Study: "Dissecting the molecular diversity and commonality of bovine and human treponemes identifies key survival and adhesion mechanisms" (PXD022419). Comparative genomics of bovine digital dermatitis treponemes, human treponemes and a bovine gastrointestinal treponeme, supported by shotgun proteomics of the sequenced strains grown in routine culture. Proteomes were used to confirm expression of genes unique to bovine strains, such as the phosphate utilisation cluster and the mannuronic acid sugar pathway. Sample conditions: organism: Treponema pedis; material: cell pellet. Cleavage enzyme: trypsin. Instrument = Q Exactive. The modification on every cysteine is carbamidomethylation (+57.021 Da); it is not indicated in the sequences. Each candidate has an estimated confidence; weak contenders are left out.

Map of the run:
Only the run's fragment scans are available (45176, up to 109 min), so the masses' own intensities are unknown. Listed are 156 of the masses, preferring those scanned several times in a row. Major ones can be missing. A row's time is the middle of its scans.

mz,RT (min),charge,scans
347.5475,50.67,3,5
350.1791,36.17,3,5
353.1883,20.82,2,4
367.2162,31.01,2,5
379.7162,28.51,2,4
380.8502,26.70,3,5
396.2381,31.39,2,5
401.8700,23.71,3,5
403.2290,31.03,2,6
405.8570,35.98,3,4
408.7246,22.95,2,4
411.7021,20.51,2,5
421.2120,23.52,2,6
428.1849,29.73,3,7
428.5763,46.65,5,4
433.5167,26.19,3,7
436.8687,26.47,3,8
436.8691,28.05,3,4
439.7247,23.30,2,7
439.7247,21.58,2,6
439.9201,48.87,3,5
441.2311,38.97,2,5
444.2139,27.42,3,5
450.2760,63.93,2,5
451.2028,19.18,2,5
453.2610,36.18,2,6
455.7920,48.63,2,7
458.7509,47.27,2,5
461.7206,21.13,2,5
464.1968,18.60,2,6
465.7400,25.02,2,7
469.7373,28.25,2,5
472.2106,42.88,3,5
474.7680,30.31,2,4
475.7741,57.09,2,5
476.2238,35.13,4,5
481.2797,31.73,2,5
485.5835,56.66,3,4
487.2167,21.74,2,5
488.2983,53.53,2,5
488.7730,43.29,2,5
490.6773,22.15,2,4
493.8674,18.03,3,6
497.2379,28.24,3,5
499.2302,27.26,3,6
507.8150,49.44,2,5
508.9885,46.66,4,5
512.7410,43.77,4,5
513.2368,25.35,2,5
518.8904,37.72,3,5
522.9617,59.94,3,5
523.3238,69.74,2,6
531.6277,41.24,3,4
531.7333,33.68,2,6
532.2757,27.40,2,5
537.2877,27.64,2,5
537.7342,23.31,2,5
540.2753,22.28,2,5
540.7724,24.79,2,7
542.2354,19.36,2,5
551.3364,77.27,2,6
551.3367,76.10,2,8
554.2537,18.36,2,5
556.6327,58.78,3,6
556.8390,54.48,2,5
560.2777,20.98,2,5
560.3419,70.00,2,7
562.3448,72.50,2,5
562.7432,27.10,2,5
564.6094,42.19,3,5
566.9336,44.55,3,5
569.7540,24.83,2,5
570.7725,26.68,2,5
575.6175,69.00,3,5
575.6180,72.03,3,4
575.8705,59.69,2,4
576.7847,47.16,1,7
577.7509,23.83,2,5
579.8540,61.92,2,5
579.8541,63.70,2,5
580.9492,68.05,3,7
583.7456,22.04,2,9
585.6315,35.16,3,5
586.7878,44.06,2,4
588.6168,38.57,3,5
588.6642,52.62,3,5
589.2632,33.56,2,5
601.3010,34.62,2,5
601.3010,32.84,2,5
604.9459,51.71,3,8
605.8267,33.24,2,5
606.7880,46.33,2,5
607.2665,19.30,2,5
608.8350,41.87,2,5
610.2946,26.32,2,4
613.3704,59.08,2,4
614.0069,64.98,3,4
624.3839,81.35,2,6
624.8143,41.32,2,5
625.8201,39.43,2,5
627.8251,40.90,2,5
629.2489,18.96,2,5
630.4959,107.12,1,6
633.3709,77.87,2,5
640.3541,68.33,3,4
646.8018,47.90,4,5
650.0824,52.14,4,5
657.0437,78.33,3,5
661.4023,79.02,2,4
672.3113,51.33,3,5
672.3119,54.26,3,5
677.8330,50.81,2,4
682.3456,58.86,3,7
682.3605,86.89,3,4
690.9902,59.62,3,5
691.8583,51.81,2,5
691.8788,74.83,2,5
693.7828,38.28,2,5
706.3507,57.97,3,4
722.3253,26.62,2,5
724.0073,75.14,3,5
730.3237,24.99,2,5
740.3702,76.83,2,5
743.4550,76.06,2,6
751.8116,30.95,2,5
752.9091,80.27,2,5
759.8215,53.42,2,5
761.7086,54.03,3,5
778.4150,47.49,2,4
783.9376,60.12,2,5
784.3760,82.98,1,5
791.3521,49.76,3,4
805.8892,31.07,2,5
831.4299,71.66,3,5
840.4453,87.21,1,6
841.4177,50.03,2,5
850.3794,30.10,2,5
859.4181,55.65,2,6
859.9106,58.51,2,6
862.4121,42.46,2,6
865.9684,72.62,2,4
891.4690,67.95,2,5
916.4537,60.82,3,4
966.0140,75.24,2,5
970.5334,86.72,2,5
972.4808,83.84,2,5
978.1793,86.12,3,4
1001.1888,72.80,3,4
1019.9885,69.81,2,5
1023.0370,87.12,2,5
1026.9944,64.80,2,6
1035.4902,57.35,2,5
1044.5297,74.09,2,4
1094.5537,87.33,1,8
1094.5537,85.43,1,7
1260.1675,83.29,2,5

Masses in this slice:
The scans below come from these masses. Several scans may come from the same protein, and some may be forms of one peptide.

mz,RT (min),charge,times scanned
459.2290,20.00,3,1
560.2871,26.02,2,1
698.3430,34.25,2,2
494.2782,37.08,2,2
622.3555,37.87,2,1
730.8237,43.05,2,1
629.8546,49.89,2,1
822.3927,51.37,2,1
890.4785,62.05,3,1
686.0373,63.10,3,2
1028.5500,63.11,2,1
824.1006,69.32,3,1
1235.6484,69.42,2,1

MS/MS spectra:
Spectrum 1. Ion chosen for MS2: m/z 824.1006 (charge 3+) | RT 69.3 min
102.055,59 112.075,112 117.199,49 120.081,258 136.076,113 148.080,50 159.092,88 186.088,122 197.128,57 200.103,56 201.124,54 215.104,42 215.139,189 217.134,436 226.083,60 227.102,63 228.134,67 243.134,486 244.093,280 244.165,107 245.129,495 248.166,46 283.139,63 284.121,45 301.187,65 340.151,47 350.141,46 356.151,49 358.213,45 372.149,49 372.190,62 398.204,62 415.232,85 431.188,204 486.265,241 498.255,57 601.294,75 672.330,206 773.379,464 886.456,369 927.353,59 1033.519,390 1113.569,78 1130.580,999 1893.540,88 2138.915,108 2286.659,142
Putative peptide: IELSSVANADINLPFITADANGPK (firm, 99%)
Source protein: Chaperone protein DnaK (dnaK, S6A8V5, Treponema pedis)
Labelled peaks: 244.165 is y2, 301.187 is y3, 415.232 is y4, 486.265 is y5, 601.294 is y6, 672.330 is y7, 773.379 is y8, 886.456 is y9, 1033.519 is y10, 1130.580 is y11, 243.134 is b2, 1113.569 is b11, 398.204 is y4-NH3, 215.139 is a2, 186.088 is int AN, 201.124 is int LS, 217.134 is int PF-CO, 228.134 is int IN, 245.129 is int PF, 358.213 is int LPF, 372.149 is int ANAD, 372.190 is int SVAN, 102.055 is imm E, 120.081 is imm F

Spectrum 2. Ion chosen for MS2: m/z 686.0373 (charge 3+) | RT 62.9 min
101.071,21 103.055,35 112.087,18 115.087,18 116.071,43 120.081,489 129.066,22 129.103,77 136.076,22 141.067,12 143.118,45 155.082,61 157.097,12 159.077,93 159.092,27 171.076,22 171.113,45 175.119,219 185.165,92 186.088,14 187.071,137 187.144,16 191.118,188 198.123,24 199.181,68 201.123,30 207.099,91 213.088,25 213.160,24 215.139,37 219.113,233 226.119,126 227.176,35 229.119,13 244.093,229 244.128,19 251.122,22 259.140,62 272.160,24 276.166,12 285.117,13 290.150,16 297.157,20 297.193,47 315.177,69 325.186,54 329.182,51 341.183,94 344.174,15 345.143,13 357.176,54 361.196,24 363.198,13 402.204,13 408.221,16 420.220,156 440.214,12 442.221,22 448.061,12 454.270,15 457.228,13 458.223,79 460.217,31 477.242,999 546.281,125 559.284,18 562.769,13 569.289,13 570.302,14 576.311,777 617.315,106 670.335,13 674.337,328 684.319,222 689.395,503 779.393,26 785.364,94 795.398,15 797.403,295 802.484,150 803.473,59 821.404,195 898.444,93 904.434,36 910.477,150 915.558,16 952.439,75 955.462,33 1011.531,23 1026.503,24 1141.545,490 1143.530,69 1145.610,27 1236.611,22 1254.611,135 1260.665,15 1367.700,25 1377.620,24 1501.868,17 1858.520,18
Putative peptide: DAGLTPDKIDDILLVGGSTR (firm, 99%)
Source protein: Chaperone protein DnaK (dnaK, S6A8V5, Treponema pedis)
Labelled peaks: 175.119 is y1, 276.166 is y2, 363.198 is y3, 420.220 is y4, 477.242 is y5, 576.311 is y6, 689.395 is y7, 802.484 is y8, 915.558 is y9, 1145.610 is y11, 187.071 is b2, 244.093 is b3, 357.176 is b4, 458.223 is b5, 1026.503 is b10, 1141.545 is b11, 1254.611 is b12, 1367.700 is b13, 259.140 is y2-NH3, 402.204 is y4-H2O, 460.217 is y5-NH3, 559.284 is y6-NH3, 440.214 is b5-H2O, 1236.611 is b12-H2O, 159.077 is a2, 329.182 is a4, 101.071 is int AG-CO, 129.066 is int AG, 129.103 is int VG-CO, 143.118 is int GL-CO, 157.097 is int VG, 171.113 is int GL, 185.165 is int LV-CO, 187.144 is int LT-CO, 199.181 is int IL-CO, 201.123 is int ID-CO, 213.088 is int PD, 213.160 is int LV, 215.139 is int LT, 227.176 is int IL, 229.119 is int ID, 244.128 is int DK, 272.160 is int GLT, 341.183 is int PDK, 457.228 is int IDDI, 569.289 is int PDKID, 684.319 is int PDKIDD, 112.087 is imm R-NH3

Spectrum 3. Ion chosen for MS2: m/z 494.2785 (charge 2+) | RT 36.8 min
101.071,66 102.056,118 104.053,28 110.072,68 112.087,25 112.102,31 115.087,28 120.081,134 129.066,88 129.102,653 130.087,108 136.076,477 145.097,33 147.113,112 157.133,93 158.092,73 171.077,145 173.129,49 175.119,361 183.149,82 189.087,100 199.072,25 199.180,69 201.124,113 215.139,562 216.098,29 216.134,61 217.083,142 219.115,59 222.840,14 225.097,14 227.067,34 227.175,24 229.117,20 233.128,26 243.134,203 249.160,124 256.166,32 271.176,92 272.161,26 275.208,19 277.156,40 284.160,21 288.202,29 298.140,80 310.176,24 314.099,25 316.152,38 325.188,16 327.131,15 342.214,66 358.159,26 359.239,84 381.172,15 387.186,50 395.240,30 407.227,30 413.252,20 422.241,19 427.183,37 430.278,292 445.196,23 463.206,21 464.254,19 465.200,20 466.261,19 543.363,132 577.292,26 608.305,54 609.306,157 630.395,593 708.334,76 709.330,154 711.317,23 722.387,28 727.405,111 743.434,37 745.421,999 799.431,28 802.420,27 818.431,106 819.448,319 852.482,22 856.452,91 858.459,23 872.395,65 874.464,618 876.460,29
Putative peptide: IEDSIAALR (firm, 99%)
Source protein: Chaperone protein DnaK (dnaK, S6A8V5, Treponema pedis)
Labelled peaks: 175.119 is y1, 288.202 is y2, 359.239 is y3, 430.278 is y4, 543.363 is y5, 630.395 is y6, 745.421 is y7, 874.464 is y8, 243.134 is b2, 358.159 is b3, 445.196 is b4, 158.092 is y1-NH3, 271.176 is y2-NH3, 342.214 is y3-NH3, 413.252 is y4-NH3, 727.405 is y7-H2O, 856.452 is y8-H2O, 427.183 is b4-H2O, 215.139 is a2, 173.129 is int SI-CO, 201.124 is int SI, 256.166 is int IAA, 272.161 is int SIA, 298.140 is int DSI-H2O, 316.152 is int DSI, 387.186 is int DSIA, 102.056 is imm E, 112.087 is imm R-NH3

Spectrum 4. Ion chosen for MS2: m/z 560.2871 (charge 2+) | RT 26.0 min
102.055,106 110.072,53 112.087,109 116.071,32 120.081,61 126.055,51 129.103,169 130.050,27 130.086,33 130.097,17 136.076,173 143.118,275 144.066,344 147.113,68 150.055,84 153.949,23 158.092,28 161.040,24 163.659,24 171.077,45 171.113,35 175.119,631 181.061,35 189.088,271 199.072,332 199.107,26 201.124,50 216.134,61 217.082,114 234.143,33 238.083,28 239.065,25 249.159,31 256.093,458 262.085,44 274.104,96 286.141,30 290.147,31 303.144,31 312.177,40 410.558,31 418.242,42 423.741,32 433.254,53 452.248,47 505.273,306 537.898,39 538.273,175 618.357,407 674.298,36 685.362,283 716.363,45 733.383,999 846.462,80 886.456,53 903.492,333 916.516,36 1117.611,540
Putative peptide: DTGIDLSKDR (firm, 99%)
Source protein: Chaperone protein DnaK (dnaK, S6A8V5, Treponema pedis)
Labelled peaks: 175.119 is y1, 290.147 is y2, 418.242 is y3, 505.273 is y4, 618.357 is y5, 733.383 is y6, 846.462 is y7, 423.741 is y7++, 903.492 is y8, 452.248 is y8++, 217.082 is b2, 274.104 is b3, 158.092 is y1-NH3, 716.363 is y6-NH3, 886.456 is y8-NH3, 199.072 is b2-H2O, 256.093 is b3-H2O, 189.088 is a2, 143.118 is int GI-CO, 171.113 is int GI, 201.124 is int LS, 216.134 is int SK, 286.141 is int GID, 112.087 is imm R-NH3

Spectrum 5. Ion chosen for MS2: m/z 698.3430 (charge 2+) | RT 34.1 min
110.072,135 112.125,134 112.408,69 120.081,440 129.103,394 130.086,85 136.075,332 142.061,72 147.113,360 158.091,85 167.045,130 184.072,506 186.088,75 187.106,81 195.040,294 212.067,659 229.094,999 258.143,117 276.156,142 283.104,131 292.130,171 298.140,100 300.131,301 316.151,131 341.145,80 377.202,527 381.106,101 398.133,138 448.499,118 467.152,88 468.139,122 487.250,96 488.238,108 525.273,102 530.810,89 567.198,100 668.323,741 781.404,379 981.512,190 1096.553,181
Putative peptide: NNADSLIYQTEK (firm, 99%)
Source protein: Chaperone protein DnaK (dnaK, S6A8V5, Treponema pedis)
Labelled peaks: 147.113 is y1, 276.156 is y2, 377.202 is y3, 668.323 is y5, 781.404 is y6, 981.512 is y8, 1096.553 is y9, 229.094 is b2, 300.131 is b3, 129.103 is y1-H2O, 130.086 is y1-NH3, 258.143 is y2-H2O, 487.250 is y4-H2O, 488.238 is y4-NH3, 212.067 is b2-NH3, 283.104 is b3-NH3, 398.133 is b4-NH3, 158.091 is int NA-CO, 186.088 is int NA, 292.130 is int YQ, 298.140 is int DSL-H2O, 316.151 is int DSL, 136.075 is imm Y

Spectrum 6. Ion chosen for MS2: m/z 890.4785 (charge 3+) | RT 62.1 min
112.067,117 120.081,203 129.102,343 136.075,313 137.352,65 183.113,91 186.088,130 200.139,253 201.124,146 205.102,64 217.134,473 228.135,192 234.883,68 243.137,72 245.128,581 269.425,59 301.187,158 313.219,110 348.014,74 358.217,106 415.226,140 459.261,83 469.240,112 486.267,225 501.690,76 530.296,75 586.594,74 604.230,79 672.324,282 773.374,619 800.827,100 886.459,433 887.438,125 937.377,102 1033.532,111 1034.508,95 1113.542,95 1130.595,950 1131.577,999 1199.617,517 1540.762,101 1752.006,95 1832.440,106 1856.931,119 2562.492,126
Against scan 1, the neutral mass is about 199.13 Da heavier. Shared peaks include that scan's y3, y4, y5, y7, y8, y9, y10 and y11.
Putative peptide: AKIELSSVANADINLPFITADANGPK (good, 90%)
Source protein: Chaperone protein DnaK (dnaK, S6A8V5, Treponema pedis)
Labelled peaks: 301.187 is y3, 415.226 is y4, 486.267 is y5, 672.324 is y7, 773.374 is y8, 886.459 is y9, 1033.532 is y10, 1130.595 is y11, 200.139 is b2, 313.219 is b3, 1199.617 is b12, 129.102 is y1-H2O, 469.240 is y5-NH3, 1113.542 is y11-NH3, 183.113 is b2-NH3, 186.088 is int AN, 201.124 is int LS, 217.134 is int PF-CO, 228.135 is int IN, 245.128 is int PF, 459.261 is int PFIT, 530.296 is int PFITA, 120.081 is imm F

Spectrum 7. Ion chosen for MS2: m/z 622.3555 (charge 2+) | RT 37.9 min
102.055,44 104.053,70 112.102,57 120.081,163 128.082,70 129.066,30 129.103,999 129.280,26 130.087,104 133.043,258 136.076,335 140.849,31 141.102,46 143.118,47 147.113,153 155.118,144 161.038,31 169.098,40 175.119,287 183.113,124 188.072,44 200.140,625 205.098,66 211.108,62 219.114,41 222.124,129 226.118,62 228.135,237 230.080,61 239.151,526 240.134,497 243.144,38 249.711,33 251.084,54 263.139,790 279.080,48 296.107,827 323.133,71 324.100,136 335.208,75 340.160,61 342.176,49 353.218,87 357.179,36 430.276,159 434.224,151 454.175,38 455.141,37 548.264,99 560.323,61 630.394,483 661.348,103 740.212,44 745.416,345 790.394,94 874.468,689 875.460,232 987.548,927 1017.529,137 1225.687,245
Compared with scan 3, the neutral mass is about 256.15 Da heavier. The peaks in common include scan 3's y1, y4, y6, y7 and y8.
Putative peptide: QKIEDSIAALR (firm, 98%)
Source protein: Chaperone protein DnaK (dnaK, S6A8V5, Treponema pedis)
Labelled peaks: 175.119 is y1, 430.276 is y4, 630.394 is y6, 745.416 is y7, 874.468 is y8, 987.548 is y9, 239.151 is b2-H2O, 240.134 is b2-NH3, 353.218 is b3-NH3, 342.176 is b6-H2O++, 102.055 is imm E

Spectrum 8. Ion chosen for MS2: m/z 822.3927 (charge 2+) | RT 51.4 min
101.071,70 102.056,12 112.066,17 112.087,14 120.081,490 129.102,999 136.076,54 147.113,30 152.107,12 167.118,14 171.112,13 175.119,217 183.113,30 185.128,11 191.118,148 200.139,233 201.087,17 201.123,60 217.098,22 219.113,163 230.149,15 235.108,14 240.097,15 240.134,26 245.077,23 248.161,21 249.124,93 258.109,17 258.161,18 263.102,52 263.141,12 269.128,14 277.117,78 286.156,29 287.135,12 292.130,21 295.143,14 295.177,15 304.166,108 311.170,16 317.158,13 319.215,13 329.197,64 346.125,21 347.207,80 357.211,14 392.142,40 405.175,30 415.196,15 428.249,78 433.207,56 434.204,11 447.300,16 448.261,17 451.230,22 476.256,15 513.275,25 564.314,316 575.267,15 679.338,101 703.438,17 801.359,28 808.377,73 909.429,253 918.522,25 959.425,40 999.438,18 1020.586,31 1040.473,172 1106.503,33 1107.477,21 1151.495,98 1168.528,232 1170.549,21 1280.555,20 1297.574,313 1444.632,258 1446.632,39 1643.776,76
Putative peptide: AKFEQMTEDLFER (firm, 99%)
Source protein: Chaperone protein DnaK (dnaK, S6A8V5, Treponema pedis)
Labelled peaks: 175.119 is y1, 304.166 is y2, 451.230 is y3, 564.314 is y4, 679.338 is y5, 808.377 is y6, 909.429 is y7, 1040.473 is y8, 1168.528 is y9, 1297.574 is y10, 1444.632 is y11, 200.139 is b2, 347.207 is b3, 476.256 is b4, 287.135 is y2-NH3, 434.204 is y3-NH3, 1151.495 is y9-NH3, 1280.555 is y10-NH3, 183.113 is b2-NH3, 329.197 is b3-H2O, 319.215 is a3, 1643.776 is p, 240.097 is int EQ-H2O, 245.077 is int ED, 249.124 is int FE-CO, 258.109 is int EQ, 277.117 is int FE, 346.125 is int TED, 405.175 is int FEQ, 101.071 is imm Q, 102.056 is imm E, 112.087 is imm R-NH3, 120.081 is imm F

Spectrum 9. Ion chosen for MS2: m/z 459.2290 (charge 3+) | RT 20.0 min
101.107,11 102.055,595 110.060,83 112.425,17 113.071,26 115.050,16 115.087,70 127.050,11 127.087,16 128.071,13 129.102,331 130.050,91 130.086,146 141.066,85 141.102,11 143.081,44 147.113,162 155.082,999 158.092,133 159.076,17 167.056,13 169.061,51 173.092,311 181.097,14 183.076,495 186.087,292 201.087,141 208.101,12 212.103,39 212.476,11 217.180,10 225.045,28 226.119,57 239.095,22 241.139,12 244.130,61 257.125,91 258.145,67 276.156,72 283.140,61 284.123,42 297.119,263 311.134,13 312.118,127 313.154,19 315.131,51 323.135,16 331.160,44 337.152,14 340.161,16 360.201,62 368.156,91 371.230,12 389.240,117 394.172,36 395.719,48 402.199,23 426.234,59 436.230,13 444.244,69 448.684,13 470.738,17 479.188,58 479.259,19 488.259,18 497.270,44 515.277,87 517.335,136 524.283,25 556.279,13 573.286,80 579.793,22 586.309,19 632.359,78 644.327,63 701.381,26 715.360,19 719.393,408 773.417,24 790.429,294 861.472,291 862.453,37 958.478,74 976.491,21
Putative peptide: EAEANAASDKLEK (firm, 99%)
Source protein: Chaperone protein DnaK (dnaK, S6A8V5, Treponema pedis)
Labelled peaks: 147.113 is y1, 276.156 is y2, 389.240 is y3, 517.335 is y4, 632.359 is y5, 719.393 is y6, 360.201 is y6++, 790.429 is y7, 395.719 is y7++, 861.472 is y8, 488.259 is y9++, 201.087 is b2, 129.102 is y1-H2O, 130.086 is y1-NH3, 258.145 is y2-H2O, 371.230 is y3-H2O, 701.381 is y6-H2O, 958.478 is y9-NH3, 183.076 is b2-H2O, 312.118 is b3-H2O, 102.055 is a1, 173.092 is a2, 115.087 is int AA-CO, 141.066 is int AS-H2O, 143.081 is int AA, 158.092 is int AN-CO, 159.076 is int AS, 186.087 is int AN, 244.130 is int DK, 257.125 is int ANA, 297.119 is int EAN-H2O, 315.131 is int EAN, 331.160 is int SDK, 402.199 is int ASDK, 444.244 is int SDKL, 101.107 is imm K

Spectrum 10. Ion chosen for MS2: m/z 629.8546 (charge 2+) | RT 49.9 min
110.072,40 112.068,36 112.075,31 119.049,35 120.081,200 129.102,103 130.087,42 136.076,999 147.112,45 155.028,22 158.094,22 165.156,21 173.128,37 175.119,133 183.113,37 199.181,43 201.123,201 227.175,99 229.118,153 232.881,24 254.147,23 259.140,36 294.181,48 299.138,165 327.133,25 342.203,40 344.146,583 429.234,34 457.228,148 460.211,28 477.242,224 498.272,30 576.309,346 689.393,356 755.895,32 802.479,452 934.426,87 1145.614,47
Against scan 2, the neutral mass is about 797.40 Da lighter. Shared peaks include that scan's y1, y5, y6, y7, y8 and y11. Shifted by that mass: scan 2's b11 to 344.146 (b3 here).
Putative peptide: IDDILLVGGSTR (firm, 99%)
Source protein: Chaperone protein DnaK (dnaK, S6A8V5, Treponema pedis)
Labelled peaks: 175.119 is y1, 477.242 is y5, 576.309 is y6, 689.393 is y7, 802.479 is y8, 1145.614 is y11, 229.118 is b2, 344.146 is b3, 457.228 is b4, 158.094 is y1-NH3, 259.140 is y2-NH3, 460.211 is y5-NH3, 201.123 is a2, 429.234 is a4, 199.181 is int IL-CO, 227.175 is int IL, 342.203 is int DIL

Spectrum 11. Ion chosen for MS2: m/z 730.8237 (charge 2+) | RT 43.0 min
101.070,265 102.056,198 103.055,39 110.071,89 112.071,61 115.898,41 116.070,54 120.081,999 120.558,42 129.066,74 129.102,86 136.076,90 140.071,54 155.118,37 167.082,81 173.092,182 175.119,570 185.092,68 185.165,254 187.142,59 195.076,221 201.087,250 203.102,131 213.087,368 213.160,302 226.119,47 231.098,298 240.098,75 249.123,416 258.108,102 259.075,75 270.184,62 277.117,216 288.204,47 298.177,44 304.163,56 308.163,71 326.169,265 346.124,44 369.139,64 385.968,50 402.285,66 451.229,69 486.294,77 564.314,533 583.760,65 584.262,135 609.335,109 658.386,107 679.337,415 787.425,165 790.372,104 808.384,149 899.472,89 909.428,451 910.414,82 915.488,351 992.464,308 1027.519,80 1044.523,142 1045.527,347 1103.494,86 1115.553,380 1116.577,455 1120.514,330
Compared with scan 8, the neutral mass is about 183.14 Da lighter. The peaks in common include that scan's y1, y2, y3, y4, y5, y6 and y7.
Putative peptide: FEQM(+15.99)TEDLFER (firm, 99%)
Source protein: Chaperone protein DnaK (dnaK, S6A8V5, Treponema pedis)
Labelled peaks: 175.119 is y1, 304.163 is y2, 451.229 is y3, 564.314 is y4, 679.337 is y5, 808.384 is y6, 909.428 is y7, 277.117 is b2, 790.372 is y6-H2O, 992.464 is y8-CH4SO, 583.760 is y9-H2O++, 584.262 is y9-NH3++, 249.123 is a2, 346.124 is int TED, 101.070 is imm Q, 102.056 is imm E, 120.081 is imm F

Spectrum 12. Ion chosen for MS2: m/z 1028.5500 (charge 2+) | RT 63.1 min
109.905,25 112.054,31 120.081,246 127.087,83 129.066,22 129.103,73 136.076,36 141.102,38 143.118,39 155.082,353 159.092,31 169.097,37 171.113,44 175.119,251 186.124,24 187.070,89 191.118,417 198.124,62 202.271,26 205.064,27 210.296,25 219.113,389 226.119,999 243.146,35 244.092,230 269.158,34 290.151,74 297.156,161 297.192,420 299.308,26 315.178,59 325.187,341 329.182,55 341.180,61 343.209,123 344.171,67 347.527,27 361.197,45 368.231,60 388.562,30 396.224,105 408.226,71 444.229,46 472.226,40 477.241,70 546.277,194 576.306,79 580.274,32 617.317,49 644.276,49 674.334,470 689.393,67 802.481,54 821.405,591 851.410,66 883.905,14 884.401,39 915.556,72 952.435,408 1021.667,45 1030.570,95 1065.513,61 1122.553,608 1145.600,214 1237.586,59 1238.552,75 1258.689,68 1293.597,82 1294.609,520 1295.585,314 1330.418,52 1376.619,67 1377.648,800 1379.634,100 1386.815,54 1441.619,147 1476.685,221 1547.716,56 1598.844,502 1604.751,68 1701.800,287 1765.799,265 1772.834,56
The same neutral mass as scan 2, in a different charge state and at about the same time. Recurring here: that scan's b3, y1, y5, y6, y7, y8, y9 and y11.
Putative peptide: DAGLTPDKIDDILLVGGSTR (firm, 99%)
Source protein: Chaperone protein DnaK (dnaK, S6A8V5, Treponema pedis)
Labelled peaks: 175.119 is y1, 477.241 is y5, 576.306 is y6, 689.393 is y7, 802.481 is y8, 915.556 is y9, 1030.570 is y10, 1145.600 is y11, 1258.689 is y12, 1386.815 is y13, 1598.844 is y15, 187.070 is b2, 244.092 is b3, 1237.586 is b12-NH3

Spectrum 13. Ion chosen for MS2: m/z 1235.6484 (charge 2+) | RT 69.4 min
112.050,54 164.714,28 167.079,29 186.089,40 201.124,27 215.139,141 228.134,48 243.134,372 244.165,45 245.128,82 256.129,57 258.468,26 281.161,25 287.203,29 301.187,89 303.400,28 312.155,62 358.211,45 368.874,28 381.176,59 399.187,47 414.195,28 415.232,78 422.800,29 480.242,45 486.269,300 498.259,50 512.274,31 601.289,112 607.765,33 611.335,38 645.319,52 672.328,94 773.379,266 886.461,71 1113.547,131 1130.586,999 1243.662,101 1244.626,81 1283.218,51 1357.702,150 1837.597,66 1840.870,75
The same neutral mass as scan 1, at another charge and at about the same time. Recurring here: scan 1's y3, y4, y5, y6, y7, y8, y9 and y11.
Putative peptide: IELSSVANADINLPFITADANGPK (firm, 99%)
Source protein: Chaperone protein DnaK (dnaK, S6A8V5, Treponema pedis)
Labelled peaks: 244.165 is y2, 301.187 is y3, 415.232 is y4, 486.269 is y5, 601.289 is y6, 672.328 is y7, 773.379 is y8, 886.461 is y9, 1130.586 is y11, 1243.662 is y12, 1357.702 is y13, 243.134 is b2, 1113.547 is y11-NH3, 512.274 is b5-H2O, 611.335 is b6-H2O, 215.139 is a2, 186.089 is int AN, 201.124 is int LS, 228.134 is int IN, 245.128 is int PF, 358.211 is int LPF, 414.195 is int NADI, 645.319 is int PFITAD

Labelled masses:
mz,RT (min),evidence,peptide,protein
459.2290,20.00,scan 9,EAEANAASDKLEK,dnaK
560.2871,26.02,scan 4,DTGIDLSKDR,dnaK
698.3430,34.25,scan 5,NNADSLIYQTEK,dnaK
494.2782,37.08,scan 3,IEDSIAALR,dnaK
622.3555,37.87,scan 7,QKIEDSIAALR,dnaK
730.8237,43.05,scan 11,FEQM(+15.99)TEDLFER,dnaK
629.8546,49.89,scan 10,IDDILLVGGSTR,dnaK
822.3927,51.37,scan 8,AKFEQMTEDLFER,dnaK
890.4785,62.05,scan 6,AKIELSSVANADINLPFITADANGPK,dnaK
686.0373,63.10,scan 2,DAGLTPDKIDDILLVGGSTR,dnaK
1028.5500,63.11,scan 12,DAGLTPDKIDDILLVGGSTR,dnaK
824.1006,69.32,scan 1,IELSSVANADINLPFITADANGPK,dnaK
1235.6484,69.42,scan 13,IELSSVANADINLPFITADANGPK,dnaK

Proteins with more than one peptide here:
- Scans 1, 2, 3, 4, 5, 6, 7, 8, 9, 10, 11, 12 and 13: 11 peptides of Chaperone protein DnaK (dnaK, S6A8V5, Treponema pedis). These scans cover residues 241-250, 263-288, 297-309, 320-339, 512-524, 531-542 and 557-567 of its 646 residues.